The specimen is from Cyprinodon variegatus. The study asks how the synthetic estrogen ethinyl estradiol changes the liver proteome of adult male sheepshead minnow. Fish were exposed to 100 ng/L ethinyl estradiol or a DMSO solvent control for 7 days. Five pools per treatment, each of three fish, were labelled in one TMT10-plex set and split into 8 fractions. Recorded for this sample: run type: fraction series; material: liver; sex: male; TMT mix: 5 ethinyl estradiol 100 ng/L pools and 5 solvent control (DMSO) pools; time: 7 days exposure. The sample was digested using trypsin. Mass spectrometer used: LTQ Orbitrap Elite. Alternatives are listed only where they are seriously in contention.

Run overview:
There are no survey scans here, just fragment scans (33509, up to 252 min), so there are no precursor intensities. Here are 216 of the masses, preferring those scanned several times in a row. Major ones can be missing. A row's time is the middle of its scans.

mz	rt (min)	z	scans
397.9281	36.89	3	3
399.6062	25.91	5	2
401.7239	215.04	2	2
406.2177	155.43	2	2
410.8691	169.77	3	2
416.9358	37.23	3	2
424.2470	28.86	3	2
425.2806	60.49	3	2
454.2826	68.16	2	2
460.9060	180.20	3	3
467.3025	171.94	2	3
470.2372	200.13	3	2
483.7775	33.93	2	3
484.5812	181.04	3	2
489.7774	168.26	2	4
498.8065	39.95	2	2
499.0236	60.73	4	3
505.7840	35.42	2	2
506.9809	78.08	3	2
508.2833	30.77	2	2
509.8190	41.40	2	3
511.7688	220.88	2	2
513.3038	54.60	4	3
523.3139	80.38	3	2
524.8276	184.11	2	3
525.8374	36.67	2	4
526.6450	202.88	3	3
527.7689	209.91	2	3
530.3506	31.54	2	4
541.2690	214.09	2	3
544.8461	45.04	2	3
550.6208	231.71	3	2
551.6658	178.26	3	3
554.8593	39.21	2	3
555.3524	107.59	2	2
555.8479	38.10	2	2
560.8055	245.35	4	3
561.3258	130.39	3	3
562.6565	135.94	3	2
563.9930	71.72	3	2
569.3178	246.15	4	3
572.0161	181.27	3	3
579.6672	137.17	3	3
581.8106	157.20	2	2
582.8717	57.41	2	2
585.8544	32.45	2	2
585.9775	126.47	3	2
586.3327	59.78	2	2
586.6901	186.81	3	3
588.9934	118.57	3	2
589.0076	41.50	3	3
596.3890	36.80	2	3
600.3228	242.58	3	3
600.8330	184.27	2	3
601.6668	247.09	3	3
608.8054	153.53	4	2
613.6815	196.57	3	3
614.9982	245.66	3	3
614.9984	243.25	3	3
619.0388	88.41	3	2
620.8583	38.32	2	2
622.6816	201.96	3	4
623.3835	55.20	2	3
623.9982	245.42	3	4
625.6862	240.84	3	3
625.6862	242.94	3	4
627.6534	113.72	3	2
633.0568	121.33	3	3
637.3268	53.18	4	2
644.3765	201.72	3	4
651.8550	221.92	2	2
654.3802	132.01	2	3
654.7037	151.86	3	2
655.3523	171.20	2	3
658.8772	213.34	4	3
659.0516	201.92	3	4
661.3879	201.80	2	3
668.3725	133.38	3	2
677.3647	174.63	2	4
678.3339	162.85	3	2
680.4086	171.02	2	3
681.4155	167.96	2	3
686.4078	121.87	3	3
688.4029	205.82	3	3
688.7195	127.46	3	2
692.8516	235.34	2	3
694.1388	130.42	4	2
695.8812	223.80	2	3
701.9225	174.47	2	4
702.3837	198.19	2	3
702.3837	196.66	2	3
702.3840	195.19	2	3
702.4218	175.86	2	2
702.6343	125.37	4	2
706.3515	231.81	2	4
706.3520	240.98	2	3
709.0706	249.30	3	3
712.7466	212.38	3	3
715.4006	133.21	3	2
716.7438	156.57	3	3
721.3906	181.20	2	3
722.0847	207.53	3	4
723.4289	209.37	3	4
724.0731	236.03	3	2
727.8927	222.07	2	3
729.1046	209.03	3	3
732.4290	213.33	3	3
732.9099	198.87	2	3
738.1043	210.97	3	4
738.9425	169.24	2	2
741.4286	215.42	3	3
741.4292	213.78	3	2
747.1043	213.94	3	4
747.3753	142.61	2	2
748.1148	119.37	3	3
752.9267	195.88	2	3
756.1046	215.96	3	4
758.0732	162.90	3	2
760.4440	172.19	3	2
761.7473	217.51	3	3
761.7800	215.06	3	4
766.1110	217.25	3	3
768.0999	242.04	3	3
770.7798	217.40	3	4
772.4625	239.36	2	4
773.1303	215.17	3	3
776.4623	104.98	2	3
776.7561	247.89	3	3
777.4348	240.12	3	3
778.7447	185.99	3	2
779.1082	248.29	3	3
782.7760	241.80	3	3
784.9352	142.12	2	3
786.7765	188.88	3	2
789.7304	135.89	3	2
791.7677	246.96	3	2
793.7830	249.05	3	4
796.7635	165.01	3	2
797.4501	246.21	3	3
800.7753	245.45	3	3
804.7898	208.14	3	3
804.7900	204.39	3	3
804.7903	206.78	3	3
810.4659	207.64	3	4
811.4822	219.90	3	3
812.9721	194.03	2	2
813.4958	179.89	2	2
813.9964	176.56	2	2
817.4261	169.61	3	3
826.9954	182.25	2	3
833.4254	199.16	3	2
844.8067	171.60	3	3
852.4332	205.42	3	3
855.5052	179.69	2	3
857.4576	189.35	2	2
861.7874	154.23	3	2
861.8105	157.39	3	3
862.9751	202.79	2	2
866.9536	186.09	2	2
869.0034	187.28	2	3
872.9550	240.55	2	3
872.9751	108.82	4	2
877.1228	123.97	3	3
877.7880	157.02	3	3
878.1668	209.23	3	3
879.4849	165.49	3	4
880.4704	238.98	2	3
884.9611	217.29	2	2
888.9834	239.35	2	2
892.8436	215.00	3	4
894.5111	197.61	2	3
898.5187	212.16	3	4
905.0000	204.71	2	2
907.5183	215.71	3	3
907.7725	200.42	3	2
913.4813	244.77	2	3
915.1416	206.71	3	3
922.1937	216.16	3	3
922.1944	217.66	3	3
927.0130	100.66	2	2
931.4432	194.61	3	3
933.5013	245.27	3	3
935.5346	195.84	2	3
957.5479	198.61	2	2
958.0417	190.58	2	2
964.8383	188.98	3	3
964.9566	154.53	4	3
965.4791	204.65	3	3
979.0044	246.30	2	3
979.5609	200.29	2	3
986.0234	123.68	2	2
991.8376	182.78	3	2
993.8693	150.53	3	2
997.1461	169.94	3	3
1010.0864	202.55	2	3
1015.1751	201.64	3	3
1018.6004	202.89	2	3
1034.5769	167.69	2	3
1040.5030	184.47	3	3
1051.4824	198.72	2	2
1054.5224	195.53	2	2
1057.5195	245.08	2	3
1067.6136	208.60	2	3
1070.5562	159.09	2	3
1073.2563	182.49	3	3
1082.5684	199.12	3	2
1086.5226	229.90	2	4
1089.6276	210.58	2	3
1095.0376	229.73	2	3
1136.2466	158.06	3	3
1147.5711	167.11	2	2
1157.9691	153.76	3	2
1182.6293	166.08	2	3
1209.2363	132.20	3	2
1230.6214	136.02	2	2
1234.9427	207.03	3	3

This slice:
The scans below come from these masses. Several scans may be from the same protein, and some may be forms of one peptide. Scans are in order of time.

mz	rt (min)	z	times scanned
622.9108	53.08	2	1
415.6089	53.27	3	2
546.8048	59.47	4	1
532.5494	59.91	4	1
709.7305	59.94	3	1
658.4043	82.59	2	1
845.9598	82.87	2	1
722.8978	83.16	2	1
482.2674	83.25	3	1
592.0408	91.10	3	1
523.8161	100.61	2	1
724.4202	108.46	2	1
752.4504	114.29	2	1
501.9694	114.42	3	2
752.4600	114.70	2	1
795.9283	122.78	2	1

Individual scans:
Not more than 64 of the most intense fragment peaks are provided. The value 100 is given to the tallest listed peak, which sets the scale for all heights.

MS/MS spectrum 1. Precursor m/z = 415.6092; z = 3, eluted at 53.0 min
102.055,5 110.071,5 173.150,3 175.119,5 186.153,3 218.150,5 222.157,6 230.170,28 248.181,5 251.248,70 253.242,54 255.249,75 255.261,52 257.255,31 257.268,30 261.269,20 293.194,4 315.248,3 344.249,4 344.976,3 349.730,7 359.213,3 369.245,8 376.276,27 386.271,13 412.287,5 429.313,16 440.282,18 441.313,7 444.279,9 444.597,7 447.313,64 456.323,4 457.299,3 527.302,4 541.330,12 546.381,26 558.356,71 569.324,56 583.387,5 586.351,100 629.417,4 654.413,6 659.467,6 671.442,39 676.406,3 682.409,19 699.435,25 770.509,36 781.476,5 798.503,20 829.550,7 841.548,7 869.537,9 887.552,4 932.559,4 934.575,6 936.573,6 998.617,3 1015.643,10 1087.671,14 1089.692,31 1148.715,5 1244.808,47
Interpretation: [TMT6plex]-RAEIVAK[TMT6plex]
Conf.: highly likely
Could also be: none in contention
Matched peaks:
m/z 376.276: y1
m/z 447.313: y2
m/z 546.381: y3
m/z 659.467: y4
m/z 386.271: b1
m/z 586.351: b3
m/z 699.435: b4
m/z 798.503: b5
m/z 869.537: b6
m/z 440.282: b2-NH3
m/z 569.324: b3-NH3
m/z 682.409: b4-NH3
m/z 781.476: b5-NH3
m/z 429.313: a2
m/z 558.356: a3
m/z 671.442: a4
m/z 770.509: a5
m/z 841.548: a6
m/z 1244.808: precursor
m/z 102.055: immonium E
m/z 230.170: tag ion

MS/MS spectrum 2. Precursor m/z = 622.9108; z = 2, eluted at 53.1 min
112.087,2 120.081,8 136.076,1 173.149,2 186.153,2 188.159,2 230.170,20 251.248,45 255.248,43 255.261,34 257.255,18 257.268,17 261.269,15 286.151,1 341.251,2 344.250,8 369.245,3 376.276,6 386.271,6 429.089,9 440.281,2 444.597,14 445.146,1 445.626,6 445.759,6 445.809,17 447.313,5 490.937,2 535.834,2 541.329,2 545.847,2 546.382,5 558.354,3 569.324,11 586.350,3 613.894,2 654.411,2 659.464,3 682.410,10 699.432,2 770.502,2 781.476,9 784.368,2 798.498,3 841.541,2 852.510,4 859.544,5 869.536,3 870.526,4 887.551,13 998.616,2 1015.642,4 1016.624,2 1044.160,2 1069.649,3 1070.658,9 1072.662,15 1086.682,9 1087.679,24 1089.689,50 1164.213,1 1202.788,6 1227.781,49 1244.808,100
The same neutral mass as scan 1, at another charge and at about the same time. Recurring here: scan 1's b3, b4, b5, b6, y1, y2, y3 and y4.
Interpretation: [TMT6plex]-RAEIVAK[TMT6plex]
Conf.: highly likely
Could also be: none in contention
Matched peaks:
m/z 376.276: y1
m/z 447.313: y2
m/z 546.382: y3
m/z 659.464: y4
m/z 859.544: y6
m/z 386.271: b1
m/z 586.350: b3
m/z 699.432: b4
m/z 798.498: b5
m/z 869.536: b6
m/z 770.502: y5-H2O
m/z 841.541: y6-H2O
m/z 440.281: b2-NH3
m/z 569.324: b3-NH3
m/z 682.410: b4-NH3
m/z 781.476: b5-NH3
m/z 852.510: b6-NH3
m/z 558.354: a3
m/z 613.894: precursor-H2O(2+)
m/z 1244.808: precursor
m/z 112.087: immonium R-NH3
m/z 230.170: tag ion

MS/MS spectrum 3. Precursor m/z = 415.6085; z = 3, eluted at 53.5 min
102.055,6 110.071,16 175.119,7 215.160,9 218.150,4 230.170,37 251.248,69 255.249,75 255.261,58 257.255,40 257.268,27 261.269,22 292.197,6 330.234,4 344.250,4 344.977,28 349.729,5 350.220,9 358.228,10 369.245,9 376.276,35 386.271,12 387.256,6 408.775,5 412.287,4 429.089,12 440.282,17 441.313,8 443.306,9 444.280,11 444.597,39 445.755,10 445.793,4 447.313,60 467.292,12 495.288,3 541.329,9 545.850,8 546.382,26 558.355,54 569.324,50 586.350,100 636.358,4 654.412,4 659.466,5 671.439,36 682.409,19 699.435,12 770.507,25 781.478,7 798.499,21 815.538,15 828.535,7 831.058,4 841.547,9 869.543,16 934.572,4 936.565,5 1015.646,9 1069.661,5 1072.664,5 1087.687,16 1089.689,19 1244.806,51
The same precursor as scan 1. Recurring here: that scan's b3, b4, b5, b6, y1, y2, y3 and y4.
Interpretation: [TMT6plex]-RAEIVAK[TMT6plex]
Conf.: highly likely
Could also be: none in contention
Matched peaks:
m/z 376.276: y1
m/z 447.313: y2
m/z 546.382: y3
m/z 659.466: y4
m/z 330.234: y4(2+)
m/z 386.271: b1
m/z 586.350: b3
m/z 699.435: b4
m/z 350.220: b4(2+)
m/z 798.499: b5
m/z 869.543: b6
m/z 440.282: b2-NH3
m/z 569.324: b3-NH3
m/z 682.409: b4-NH3
m/z 781.478: b5-NH3
m/z 558.355: a3
m/z 671.439: a4
m/z 770.507: a5
m/z 841.547: a6
m/z 1244.806: precursor
m/z 102.055: immonium E
m/z 230.170: tag ion

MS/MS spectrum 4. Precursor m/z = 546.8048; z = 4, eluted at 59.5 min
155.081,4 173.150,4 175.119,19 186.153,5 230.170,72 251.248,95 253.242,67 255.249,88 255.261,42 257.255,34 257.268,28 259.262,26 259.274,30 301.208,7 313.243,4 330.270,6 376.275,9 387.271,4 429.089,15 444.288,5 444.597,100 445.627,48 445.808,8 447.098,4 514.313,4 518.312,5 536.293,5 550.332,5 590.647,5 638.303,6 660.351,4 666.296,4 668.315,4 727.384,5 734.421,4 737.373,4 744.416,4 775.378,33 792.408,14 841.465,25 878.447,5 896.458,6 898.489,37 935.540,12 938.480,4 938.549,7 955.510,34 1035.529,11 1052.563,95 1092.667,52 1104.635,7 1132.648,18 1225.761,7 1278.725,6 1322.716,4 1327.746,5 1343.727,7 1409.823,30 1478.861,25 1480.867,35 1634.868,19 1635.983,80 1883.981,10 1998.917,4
Interpretation: [TMT6plex]-ASGTNDK[TMT6plex]PGGPH[Carbamidomethyl]YVLR
Conf.: highly likely
Could also be: none in contention
Matched peaks:
m/z 175.119: y1
m/z 387.271: y3
m/z 550.332: y4
m/z 744.416: y5
m/z 841.465: y6
m/z 898.489: y7
m/z 955.510: y8
m/z 1052.563: y9
m/z 1409.823: y10
m/z 1883.981: y15
m/z 301.208: b1
m/z 660.351: b5
m/z 775.378: b6
m/z 1132.648: b7
m/z 1343.727: b10
m/z 1634.868: b12
m/z 727.384: y5-NH3
m/z 938.480: y8-NH3
m/z 1035.529: y9-NH3
m/z 1104.635: a7
m/z 666.296: int(PGGPH[Carbamidomethyl]Y)
m/z 230.170: tag ion

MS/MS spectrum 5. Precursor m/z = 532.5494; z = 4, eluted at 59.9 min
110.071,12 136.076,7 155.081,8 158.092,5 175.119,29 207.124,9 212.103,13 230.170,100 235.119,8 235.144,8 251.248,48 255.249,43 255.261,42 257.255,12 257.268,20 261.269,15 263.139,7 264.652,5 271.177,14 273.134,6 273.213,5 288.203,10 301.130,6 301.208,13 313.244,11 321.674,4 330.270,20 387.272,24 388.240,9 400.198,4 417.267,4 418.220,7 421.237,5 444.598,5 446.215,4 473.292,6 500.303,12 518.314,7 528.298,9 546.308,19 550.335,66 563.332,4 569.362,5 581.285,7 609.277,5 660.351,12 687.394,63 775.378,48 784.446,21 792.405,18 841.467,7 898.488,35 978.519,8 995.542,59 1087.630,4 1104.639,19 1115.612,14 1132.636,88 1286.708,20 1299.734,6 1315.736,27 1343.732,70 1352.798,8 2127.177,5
Compared with scan 4, the neutral mass is about 57.02 Da lighter. Shared peaks include that scan's b1, b5, b6, b7, b10, y1, y3 and y4. Shifted by that mass: scan 4's y5 to 687.394, y6 to 784.446, y7 to 841.467, y8 to 898.488, y9 to 995.542.
Interpretation: [TMT6plex]-ASGTNDK[TMT6plex]PGGPHYVLR
Conf.: almost certain
Could also be: none in contention
Matched peaks:
m/z 175.119: y1
m/z 288.203: y2
m/z 387.272: y3
m/z 550.335: y4
m/z 687.394: y5
m/z 784.446: y6
m/z 841.467: y7
m/z 421.237: y7(2+)
m/z 898.488: y8
m/z 995.542: y9
m/z 1352.798: y10
m/z 301.208: b1
m/z 388.240: b2
m/z 546.308: b4
m/z 660.351: b5
m/z 775.378: b6
m/z 1132.636: b7
m/z 1286.708: b9
m/z 1343.732: b10
m/z 158.092: y1-NH3
m/z 271.177: y2-NH3
m/z 978.519: y9-NH3
m/z 1115.612: b7-NH3
m/z 273.213: a1
m/z 417.267: a3
m/z 518.314: a4
m/z 1104.639: a7
m/z 1315.736: a10
m/z 2127.177: precursor
m/z 155.081: int(PG)
m/z 207.124: int(PH-CO)
m/z 212.103: int(PGG)
m/z 235.119: int(PH)
m/z 235.144: int(YV-CO)
m/z 263.139: int(YV)
m/z 273.134: int(HY-CO)
m/z 301.130: int(HY)
m/z 400.198: int(HYV)
m/z 446.215: int(PGGPH)
m/z 473.292: int(DK[TMT6plex])
m/z 569.362: int(K[TMT6plex]PGG)
m/z 609.277: int(PGGPHY)
m/z 110.071: immonium H
m/z 136.076: immonium Y
m/z 230.170: tag ion

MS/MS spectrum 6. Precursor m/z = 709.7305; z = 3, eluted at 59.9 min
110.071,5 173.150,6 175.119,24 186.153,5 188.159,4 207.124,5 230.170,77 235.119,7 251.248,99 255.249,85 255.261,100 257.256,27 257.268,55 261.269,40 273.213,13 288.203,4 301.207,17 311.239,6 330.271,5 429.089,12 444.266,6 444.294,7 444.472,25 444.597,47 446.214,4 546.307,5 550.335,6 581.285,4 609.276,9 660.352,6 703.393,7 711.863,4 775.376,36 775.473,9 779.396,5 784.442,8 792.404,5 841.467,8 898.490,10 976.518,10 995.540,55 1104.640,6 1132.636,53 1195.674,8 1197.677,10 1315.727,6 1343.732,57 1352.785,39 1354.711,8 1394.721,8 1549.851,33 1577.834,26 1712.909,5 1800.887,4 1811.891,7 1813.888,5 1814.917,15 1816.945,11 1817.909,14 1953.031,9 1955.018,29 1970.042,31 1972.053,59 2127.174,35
Same neutral mass as scan 5, in a different charge state and at about the same time. Recurring here: that scan's y1, y2, y4, y6, y7, y8, y9 and y10.
Interpretation: [TMT6plex]-ASGTNDK[TMT6plex]PGGPHYVLR
Conf.: almost certain
Could also be: none in contention
Matched peaks:
m/z 175.119: y1
m/z 288.203: y2
m/z 550.335: y4
m/z 784.442: y6
m/z 841.467: y7
m/z 898.490: y8
m/z 995.540: y9
m/z 1352.785: y10
m/z 301.207: b1
m/z 546.307: b4
m/z 660.352: b5
m/z 775.376: b6
m/z 1132.636: b7
m/z 1343.732: b10
m/z 1577.834: b12
m/z 273.213: a1
m/z 1104.640: a7
m/z 1549.851: a12
m/z 2127.174: precursor
m/z 446.214: int(PGGPH)
m/z 609.276: int(PGGPHY)
m/z 110.071: immonium H
m/z 230.170: tag ion

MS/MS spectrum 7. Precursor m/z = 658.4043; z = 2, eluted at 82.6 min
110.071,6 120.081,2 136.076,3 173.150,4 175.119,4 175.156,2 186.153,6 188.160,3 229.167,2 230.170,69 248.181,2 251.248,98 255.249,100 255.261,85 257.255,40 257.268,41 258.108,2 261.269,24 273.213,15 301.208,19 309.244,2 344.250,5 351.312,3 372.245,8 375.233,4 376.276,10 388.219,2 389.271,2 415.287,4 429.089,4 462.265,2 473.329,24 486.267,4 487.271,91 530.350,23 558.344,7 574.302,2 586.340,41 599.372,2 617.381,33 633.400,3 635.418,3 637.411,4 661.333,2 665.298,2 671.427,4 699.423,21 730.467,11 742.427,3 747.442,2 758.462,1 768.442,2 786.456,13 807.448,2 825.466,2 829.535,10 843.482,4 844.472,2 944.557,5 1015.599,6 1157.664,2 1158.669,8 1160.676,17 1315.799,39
Interpretation: [TMT6plex]-AADVISGPK[TMT6plex]
Conf.: almost certain
Could also be: none in contention
Matched peaks:
m/z 376.276: y1
m/z 473.329: y2
m/z 530.350: y3
m/z 617.381: y4
m/z 730.467: y5
m/z 829.535: y6
m/z 944.557: y7
m/z 1015.599: y8
m/z 301.208: b1
m/z 372.245: b2
m/z 487.271: b3
m/z 586.340: b4
m/z 699.423: b5
m/z 786.456: b6
m/z 843.482: b7
m/z 599.372: y4-H2O
m/z 768.442: b6-H2O
m/z 825.466: b7-H2O
m/z 273.213: a1
m/z 344.250: a2
m/z 558.344: a4
m/z 671.427: a5
m/z 758.462: a6
m/z 1315.799: precursor
m/z 230.170: tag ion

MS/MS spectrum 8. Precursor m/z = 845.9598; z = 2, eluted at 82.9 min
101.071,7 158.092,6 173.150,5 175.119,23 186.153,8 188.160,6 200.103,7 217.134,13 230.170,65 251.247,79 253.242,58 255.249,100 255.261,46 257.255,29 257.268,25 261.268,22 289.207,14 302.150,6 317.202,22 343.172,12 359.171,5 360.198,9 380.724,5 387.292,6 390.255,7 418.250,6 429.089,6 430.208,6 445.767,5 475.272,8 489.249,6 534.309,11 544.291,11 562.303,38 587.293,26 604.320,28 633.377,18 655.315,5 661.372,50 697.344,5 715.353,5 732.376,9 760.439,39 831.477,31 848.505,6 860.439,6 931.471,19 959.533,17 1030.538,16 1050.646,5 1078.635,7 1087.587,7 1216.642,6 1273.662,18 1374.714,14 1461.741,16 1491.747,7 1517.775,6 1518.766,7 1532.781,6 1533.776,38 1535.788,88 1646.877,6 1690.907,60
Interpretation: [TMT6plex]-STGSVVAQQPFGGAR
Conf.: almost certain
Could also be: none in contention
Matched peaks:
m/z 175.119: y1
m/z 360.198: y4
m/z 604.320: y6
m/z 732.376: y7
m/z 860.439: y8
m/z 931.471: y9
m/z 1030.538: y10
m/z 1216.642: y12
m/z 1273.662: y13
m/z 1374.714: y14
m/z 317.202: b1
m/z 418.250: b2
m/z 475.272: b3
m/z 562.303: b4
m/z 661.372: b5
m/z 760.439: b6
m/z 831.477: b7
m/z 959.533: b8
m/z 1087.587: b9
m/z 158.092: y1-NH3
m/z 343.172: y4-NH3
m/z 587.293: y6-NH3
m/z 715.353: y7-NH3
m/z 544.291: b4-H2O
m/z 289.207: a1
m/z 390.255: a2
m/z 534.309: a4
m/z 633.377: a5
m/z 1690.907: precursor
m/z 302.150: int(PFG)
m/z 359.171: int(PFGG)
m/z 430.208: int(QPFG)
m/z 101.071: immonium Q
m/z 230.170: tag ion

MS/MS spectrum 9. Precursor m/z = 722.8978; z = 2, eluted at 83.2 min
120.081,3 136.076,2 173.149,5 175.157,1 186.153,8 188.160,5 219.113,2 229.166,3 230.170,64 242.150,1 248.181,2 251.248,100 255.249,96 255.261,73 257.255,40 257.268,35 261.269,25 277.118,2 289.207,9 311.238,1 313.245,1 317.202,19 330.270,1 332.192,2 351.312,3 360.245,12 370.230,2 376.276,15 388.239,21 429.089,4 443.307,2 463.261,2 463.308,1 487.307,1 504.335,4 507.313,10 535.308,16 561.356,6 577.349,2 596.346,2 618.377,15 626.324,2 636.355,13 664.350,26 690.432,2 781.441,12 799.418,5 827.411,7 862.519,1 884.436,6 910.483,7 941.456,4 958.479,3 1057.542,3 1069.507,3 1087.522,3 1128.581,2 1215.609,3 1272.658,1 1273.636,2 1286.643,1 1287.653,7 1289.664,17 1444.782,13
Interpretation: [TMT6plex]-SAFEYGGQK[TMT6plex]
Conf.: almost certain
Could also be: none in contention
Matched peaks:
m/z 376.276: y1
m/z 504.335: y2
m/z 561.356: y3
m/z 618.377: y4
m/z 781.441: y5
m/z 910.483: y6
m/z 1057.542: y7
m/z 1128.581: y8
m/z 317.202: b1
m/z 388.239: b2
m/z 535.308: b3
m/z 664.350: b4
m/z 827.411: b5
m/z 884.436: b6
m/z 941.456: b7
m/z 1069.507: b8
m/z 487.307: y2-NH3
m/z 370.230: b2-H2O
m/z 289.207: a1
m/z 360.245: a2
m/z 507.313: a3
m/z 636.355: a4
m/z 799.418: a5
m/z 1444.782: precursor
m/z 120.081: immonium F
m/z 136.076: immonium Y
m/z 230.170: tag ion

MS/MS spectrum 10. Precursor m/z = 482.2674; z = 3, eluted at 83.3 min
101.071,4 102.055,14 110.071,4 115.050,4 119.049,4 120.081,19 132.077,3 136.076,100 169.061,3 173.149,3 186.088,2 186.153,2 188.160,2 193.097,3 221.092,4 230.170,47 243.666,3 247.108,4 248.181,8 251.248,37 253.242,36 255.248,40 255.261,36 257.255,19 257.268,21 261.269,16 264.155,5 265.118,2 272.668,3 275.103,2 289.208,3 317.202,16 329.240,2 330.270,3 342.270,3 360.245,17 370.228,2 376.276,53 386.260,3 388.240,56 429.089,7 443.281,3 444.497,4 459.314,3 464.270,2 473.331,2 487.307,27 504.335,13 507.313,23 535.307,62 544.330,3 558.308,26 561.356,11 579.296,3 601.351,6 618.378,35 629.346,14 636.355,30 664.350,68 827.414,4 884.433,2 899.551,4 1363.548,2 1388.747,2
The same neutral mass as scan 9, in a different charge state and at about the same time. The peaks in common include scan 9's b3, b4, b5, b6, y1, y2, y3 and y4.
Interpretation: [TMT6plex]-SAFEYGGQK[TMT6plex]
Conf.: almost certain
Could also be: none in contention
Matched peaks:
m/z 376.276: y1
m/z 504.335: y2
m/z 561.356: y3
m/z 618.378: y4
m/z 317.202: b1
m/z 388.240: b2
m/z 535.307: b3
m/z 664.350: b4
m/z 827.414: b5
m/z 884.433: b6
m/z 487.307: y2-NH3
m/z 544.330: y3-NH3
m/z 272.668: y3-NH3(2+)
m/z 601.351: y4-NH3
m/z 370.228: b2-H2O
m/z 289.208: a1
m/z 360.245: a2
m/z 507.313: a3
m/z 636.355: a4
m/z 115.050: int(GG)
m/z 186.088: int(GQ)
m/z 193.097: int(YG-CO)
m/z 221.092: int(YG)
m/z 101.071: immonium Q
m/z 102.055: immonium E
m/z 120.081: immonium F
m/z 136.076: immonium Y
m/z 230.170: tag ion

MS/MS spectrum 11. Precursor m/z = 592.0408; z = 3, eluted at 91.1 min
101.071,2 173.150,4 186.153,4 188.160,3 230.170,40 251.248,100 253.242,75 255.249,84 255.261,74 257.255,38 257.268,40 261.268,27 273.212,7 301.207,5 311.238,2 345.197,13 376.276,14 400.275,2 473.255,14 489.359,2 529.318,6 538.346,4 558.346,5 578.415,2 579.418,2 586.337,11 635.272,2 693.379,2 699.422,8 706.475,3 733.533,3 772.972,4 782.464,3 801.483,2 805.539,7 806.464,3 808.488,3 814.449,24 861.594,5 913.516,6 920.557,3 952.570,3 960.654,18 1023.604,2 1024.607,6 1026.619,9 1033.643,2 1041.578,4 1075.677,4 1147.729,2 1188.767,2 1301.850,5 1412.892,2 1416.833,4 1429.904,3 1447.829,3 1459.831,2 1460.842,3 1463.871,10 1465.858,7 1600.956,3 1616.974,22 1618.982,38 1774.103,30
Interpretation: [TMT6plex]-DQLLDVQK[TMT6plex]K[TMT6plex]
Conf.: almost certain
Could also be: none in contention
Matched peaks:
m/z 376.276: y1
m/z 733.533: y2
m/z 861.594: y3
m/z 960.654: y4
m/z 1075.677: y5
m/z 538.346: y5(2+)
m/z 1188.767: y6
m/z 1301.850: y7
m/z 1429.904: y8
m/z 345.197: b1
m/z 473.255: b2
m/z 586.337: b3
m/z 699.422: b4
m/z 814.449: b5
m/z 913.516: b6
m/z 1041.578: b7
m/z 1412.892: y8-NH3
m/z 558.346: a3
m/z 1774.103: precursor
m/z 101.071: immonium Q
m/z 230.170: tag ion

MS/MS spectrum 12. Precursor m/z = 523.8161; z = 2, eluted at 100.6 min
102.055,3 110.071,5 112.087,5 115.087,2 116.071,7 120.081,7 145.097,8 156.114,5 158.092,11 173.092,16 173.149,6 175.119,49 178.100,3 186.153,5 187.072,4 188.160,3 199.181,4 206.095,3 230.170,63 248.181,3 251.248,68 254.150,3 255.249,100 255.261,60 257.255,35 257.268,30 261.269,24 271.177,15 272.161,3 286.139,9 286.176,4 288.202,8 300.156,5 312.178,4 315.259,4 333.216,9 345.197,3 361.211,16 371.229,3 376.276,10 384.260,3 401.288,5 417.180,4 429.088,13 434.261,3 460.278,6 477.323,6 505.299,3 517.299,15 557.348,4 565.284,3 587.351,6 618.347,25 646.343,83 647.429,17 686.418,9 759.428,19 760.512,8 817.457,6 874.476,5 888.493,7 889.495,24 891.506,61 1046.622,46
Interpretation: [TMT6plex]-MVGEILR
Conf.: almost certain
Could also be: none in contention
Matched peaks:
m/z 175.119: y1
m/z 288.202: y2
m/z 401.288: y3
m/z 587.351: y5
m/z 686.418: y6
m/z 361.211: b1
m/z 460.278: b2
m/z 517.299: b3
m/z 646.343: b4
m/z 759.428: b5
m/z 158.092: y1-NH3
m/z 271.177: y2-NH3
m/z 384.260: y3-NH3
m/z 333.216: a1
m/z 618.347: a4
m/z 1046.622: precursor
m/z 286.139: int(VGE)
m/z 300.156: int(GEI)
m/z 102.055: immonium E
m/z 112.087: immonium R-NH3
m/z 230.170: tag ion

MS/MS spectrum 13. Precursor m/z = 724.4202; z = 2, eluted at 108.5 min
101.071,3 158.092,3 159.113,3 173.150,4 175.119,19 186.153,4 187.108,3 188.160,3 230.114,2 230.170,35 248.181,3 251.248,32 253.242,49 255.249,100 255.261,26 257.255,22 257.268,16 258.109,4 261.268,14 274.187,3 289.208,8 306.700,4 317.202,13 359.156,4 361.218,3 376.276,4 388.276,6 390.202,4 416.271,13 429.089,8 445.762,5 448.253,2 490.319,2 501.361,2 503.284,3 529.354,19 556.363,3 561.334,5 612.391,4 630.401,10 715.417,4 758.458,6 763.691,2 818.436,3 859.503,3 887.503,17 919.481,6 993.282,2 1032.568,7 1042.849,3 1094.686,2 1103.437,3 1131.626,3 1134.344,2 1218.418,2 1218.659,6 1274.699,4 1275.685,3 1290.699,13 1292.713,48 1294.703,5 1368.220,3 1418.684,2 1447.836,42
Interpretation: [TMT6plex]-SVLTQELSSVR
Conf.: almost certain
Could also be: none in contention
Matched peaks:
m/z 175.119: y1
m/z 274.187: y2
m/z 361.218: y3
m/z 448.253: y4
m/z 561.334: y5
m/z 818.436: y7
m/z 919.481: y8
m/z 1032.568: y9
m/z 1131.626: y10
m/z 317.202: b1
m/z 416.271: b2
m/z 529.354: b3
m/z 630.401: b4
m/z 758.458: b5
m/z 887.503: b6
m/z 158.092: y1-NH3
m/z 612.391: b4-H2O
m/z 289.208: a1
m/z 388.276: a2
m/z 501.361: a3
m/z 859.503: a6
m/z 715.417: precursor-H2O(2+)
m/z 1447.836: precursor
m/z 359.156: int(TQE)
m/z 101.071: immonium Q
m/z 230.170: tag ion

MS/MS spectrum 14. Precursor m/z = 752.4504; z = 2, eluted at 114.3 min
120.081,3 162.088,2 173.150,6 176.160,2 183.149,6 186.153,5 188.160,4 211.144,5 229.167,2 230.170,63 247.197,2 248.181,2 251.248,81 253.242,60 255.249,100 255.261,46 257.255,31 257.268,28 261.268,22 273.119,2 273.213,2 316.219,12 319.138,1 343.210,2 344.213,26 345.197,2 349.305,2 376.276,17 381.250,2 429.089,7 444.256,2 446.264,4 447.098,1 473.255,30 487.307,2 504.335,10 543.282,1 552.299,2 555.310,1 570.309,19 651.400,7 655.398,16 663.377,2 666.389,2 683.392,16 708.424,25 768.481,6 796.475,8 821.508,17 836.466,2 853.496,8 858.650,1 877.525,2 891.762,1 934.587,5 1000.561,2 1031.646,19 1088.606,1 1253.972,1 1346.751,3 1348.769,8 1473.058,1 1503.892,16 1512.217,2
Interpretation: [TMT6plex]-NEPILGFQK[TMT6plex]
Conf.: almost certain
Could also be: none in contention
Matched peaks:
m/z 376.276: y1
m/z 504.335: y2
m/z 651.400: y3
m/z 708.424: y4
m/z 821.508: y5
m/z 934.587: y6
m/z 1031.646: y7
m/z 344.213: b1
m/z 473.255: b2
m/z 570.309: b3
m/z 683.392: b4
m/z 796.475: b5
m/z 853.496: b6
m/z 1000.561: b7
m/z 487.307: y2-NH3
m/z 552.299: b3-H2O
m/z 836.466: b6-NH3
m/z 316.219: a1
m/z 655.398: a4
m/z 768.481: a5
m/z 1503.892: precursor
m/z 381.250: int(PILG)
m/z 120.081: immonium F
m/z 230.170: tag ion

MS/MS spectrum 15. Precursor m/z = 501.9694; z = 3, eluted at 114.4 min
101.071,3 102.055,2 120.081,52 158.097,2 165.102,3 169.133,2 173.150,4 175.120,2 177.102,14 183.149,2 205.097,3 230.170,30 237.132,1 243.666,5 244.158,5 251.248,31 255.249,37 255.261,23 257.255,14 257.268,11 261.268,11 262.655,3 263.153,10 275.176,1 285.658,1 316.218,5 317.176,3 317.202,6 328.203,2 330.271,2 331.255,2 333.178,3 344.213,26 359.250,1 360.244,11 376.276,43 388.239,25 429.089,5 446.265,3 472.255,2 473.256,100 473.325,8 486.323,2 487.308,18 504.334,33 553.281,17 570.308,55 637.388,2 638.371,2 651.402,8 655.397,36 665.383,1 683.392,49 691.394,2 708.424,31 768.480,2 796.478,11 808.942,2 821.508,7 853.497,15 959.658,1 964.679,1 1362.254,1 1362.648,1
The same neutral mass as scan 14, at another charge and at about the same time. Recurring here: that scan's b4, b5, b6, y1, y2, y3, y4 and y5.
Interpretation: [TMT6plex]-NEPILGFQK[TMT6plex]
Conf.: almost certain
Could also be: none in contention
Matched peaks:
m/z 376.276: y1
m/z 504.334: y2
m/z 651.402: y3
m/z 708.424: y4
m/z 821.508: y5
m/z 344.213: b1
m/z 473.256: b2
m/z 570.308: b3
m/z 683.392: b4
m/z 796.478: b5
m/z 853.497: b6
m/z 359.250: y1-NH3
m/z 486.323: y2-H2O
m/z 487.308: y2-NH3
m/z 244.158: y2-NH3(2+)
m/z 691.394: y4-NH3
m/z 553.281: b3-NH3
m/z 665.383: b4-H2O
m/z 316.218: a1
m/z 655.397: a4
m/z 768.480: a5
m/z 177.102: int(GF-CO)
m/z 205.097: int(GF)
m/z 101.071: immonium Q
m/z 102.055: immonium E
m/z 120.081: immonium F
m/z 230.170: tag ion

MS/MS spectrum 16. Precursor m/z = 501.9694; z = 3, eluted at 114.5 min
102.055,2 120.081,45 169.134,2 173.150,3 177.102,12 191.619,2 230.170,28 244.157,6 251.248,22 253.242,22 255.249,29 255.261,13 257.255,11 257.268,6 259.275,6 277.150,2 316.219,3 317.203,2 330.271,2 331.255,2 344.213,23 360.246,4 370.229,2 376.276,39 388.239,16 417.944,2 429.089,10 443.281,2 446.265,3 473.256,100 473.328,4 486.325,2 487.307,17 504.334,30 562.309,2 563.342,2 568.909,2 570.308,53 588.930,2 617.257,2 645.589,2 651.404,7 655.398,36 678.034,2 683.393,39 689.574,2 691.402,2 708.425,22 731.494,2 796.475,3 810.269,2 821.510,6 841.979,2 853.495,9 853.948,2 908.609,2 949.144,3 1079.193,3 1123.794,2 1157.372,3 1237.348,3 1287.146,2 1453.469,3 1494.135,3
The same precursor as scan 15 and at about the same time. Shared peaks include that scan's b4, b5, b6, y1, y2, y3, y4 and y5.
Interpretation: [TMT6plex]-NEPILGFQK[TMT6plex]
Conf.: almost certain
Could also be: none in contention
Matched peaks:
m/z 376.276: y1
m/z 504.334: y2
m/z 651.404: y3
m/z 708.425: y4
m/z 821.510: y5
m/z 344.213: b1
m/z 473.256: b2
m/z 570.308: b3
m/z 683.393: b4
m/z 796.475: b5
m/z 853.495: b6
m/z 486.325: y2-H2O
m/z 487.307: y2-NH3
m/z 244.157: y2-NH3(2+)
m/z 691.402: y4-NH3
m/z 316.219: a1
m/z 655.398: a4
m/z 102.055: immonium E
m/z 120.081: immonium F
m/z 230.170: tag ion

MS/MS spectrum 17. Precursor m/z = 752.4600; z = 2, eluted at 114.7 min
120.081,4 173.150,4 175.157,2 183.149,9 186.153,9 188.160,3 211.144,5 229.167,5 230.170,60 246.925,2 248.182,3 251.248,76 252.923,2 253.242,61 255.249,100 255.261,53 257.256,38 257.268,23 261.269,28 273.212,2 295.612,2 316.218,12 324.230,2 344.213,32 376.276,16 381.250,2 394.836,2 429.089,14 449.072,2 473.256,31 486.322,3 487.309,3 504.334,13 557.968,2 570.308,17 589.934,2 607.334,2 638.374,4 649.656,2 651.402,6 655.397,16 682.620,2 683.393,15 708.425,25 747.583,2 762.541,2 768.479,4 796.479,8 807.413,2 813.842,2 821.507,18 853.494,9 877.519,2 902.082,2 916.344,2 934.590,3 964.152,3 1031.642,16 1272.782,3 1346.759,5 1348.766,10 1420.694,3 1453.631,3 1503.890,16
The same neutral mass as scan 15, in a different charge state and at about the same time. Shared peaks include that scan's b4, b5, b6, y1, y2, y3, y4 and y5.
Interpretation: [TMT6plex]-NEPILGFQK[TMT6plex]
Conf.: highly likely
Could also be: none in contention
Matched peaks:
m/z 376.276: y1
m/z 504.334: y2
m/z 651.402: y3
m/z 708.425: y4
m/z 821.507: y5
m/z 934.590: y6
m/z 1031.642: y7
m/z 344.213: b1
m/z 473.256: b2
m/z 570.308: b3
m/z 683.393: b4
m/z 796.479: b5
m/z 853.494: b6
m/z 486.322: y2-H2O
m/z 487.309: y2-NH3
m/z 316.218: a1
m/z 655.397: a4
m/z 768.479: a5
m/z 1503.890: precursor
m/z 324.230: int(PIL)
m/z 381.250: int(PILG)
m/z 120.081: immonium F
m/z 230.170: tag ion

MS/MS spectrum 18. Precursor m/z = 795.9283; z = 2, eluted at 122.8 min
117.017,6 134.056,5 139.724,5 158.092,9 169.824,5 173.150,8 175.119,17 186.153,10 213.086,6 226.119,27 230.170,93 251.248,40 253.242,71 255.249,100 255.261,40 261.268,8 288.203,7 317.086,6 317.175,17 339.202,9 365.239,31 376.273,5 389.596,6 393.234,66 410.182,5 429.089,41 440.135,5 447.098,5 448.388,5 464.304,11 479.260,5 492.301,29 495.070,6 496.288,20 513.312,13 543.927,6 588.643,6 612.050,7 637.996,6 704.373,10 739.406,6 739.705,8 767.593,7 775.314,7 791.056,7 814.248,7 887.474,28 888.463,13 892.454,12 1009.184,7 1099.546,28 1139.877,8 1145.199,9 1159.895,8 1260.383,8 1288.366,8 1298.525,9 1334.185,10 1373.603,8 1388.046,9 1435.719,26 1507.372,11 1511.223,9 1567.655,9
Interpretation: [TMT6plex]-YVPDSTWPQIR
Conf.: almost certain
Could also be: none in contention
Matched peaks:
m/z 175.119: y1
m/z 288.203: y2
m/z 513.312: y4
m/z 887.474: y7
m/z 1099.546: y9
m/z 393.234: b1
m/z 492.301: b2
m/z 704.373: b4
m/z 892.454: b6
m/z 158.092: y1-NH3
m/z 496.288: y4-NH3
m/z 365.239: a1
m/z 464.304: a2
m/z 339.202: int(PQI)
m/z 230.170: tag ion

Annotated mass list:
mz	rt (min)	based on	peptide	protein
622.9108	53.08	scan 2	[TMT6plex]-RAEIVAK[TMT6plex]	Multifunctional fusion protein (A0A3Q2EDG7)
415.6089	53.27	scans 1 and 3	[TMT6plex]-RAEIVAK[TMT6plex]	Multifunctional fusion protein (A0A3Q2EDG7)
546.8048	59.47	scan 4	[TMT6plex]-ASGTNDK[TMT6plex]PGGPH[Carbamidomethyl]YVLR	Multifunctional fusion protein (A0A3Q2EDG7)
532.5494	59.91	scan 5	[TMT6plex]-ASGTNDK[TMT6plex]PGGPHYVLR	Multifunctional fusion protein (A0A3Q2EDG7)
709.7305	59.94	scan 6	[TMT6plex]-ASGTNDK[TMT6plex]PGGPHYVLR	Multifunctional fusion protein (A0A3Q2EDG7)
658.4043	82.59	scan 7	[TMT6plex]-AADVISGPK[TMT6plex]	Multifunctional fusion protein (A0A3Q2EDG7)
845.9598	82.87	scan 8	[TMT6plex]-STGSVVAQQPFGGAR	Multifunctional fusion protein (A0A3Q2EDG7)
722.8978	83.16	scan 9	[TMT6plex]-SAFEYGGQK[TMT6plex]	Multifunctional fusion protein (A0A3Q2EDG7)
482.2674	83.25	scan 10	[TMT6plex]-SAFEYGGQK[TMT6plex]	Multifunctional fusion protein (A0A3Q2EDG7)
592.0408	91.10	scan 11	[TMT6plex]-DQLLDVQK[TMT6plex]K[TMT6plex]	Multifunctional fusion protein (A0A3Q2EDG7)
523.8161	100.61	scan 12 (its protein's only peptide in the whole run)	[TMT6plex]-MVGEILR	Dihydroxyacetone phosphate acyltransferase-like (A0A3Q2EI18) (rests on one peptide)
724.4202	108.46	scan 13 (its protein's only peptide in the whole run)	[TMT6plex]-SVLTQELSSVR	Apolipoprotein A-IV-like (A0A3Q2G1N4) (rests on one peptide)
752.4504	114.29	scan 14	[TMT6plex]-NEPILGFQK[TMT6plex]	Multifunctional fusion protein (A0A3Q2EDG7)
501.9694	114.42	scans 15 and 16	[TMT6plex]-NEPILGFQK[TMT6plex]	Multifunctional fusion protein (A0A3Q2EDG7)
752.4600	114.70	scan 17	[TMT6plex]-NEPILGFQK[TMT6plex]	Multifunctional fusion protein (A0A3Q2EDG7)
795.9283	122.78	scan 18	[TMT6plex]-YVPDSTWPQIR	Multifunctional fusion protein (A0A3Q2EDG7)

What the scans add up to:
- Scans 1, 2, 3, 4, 5, 6, 7, 8, 9, 10, 11, 14, 15, 16, 17 and 18: 8 peptides of Multifunctional fusion protein (A0A3Q2EDG7). These scans cover residues 27-35, 124-139, 332-340, 348-367 and 503-533 of its 556 residues.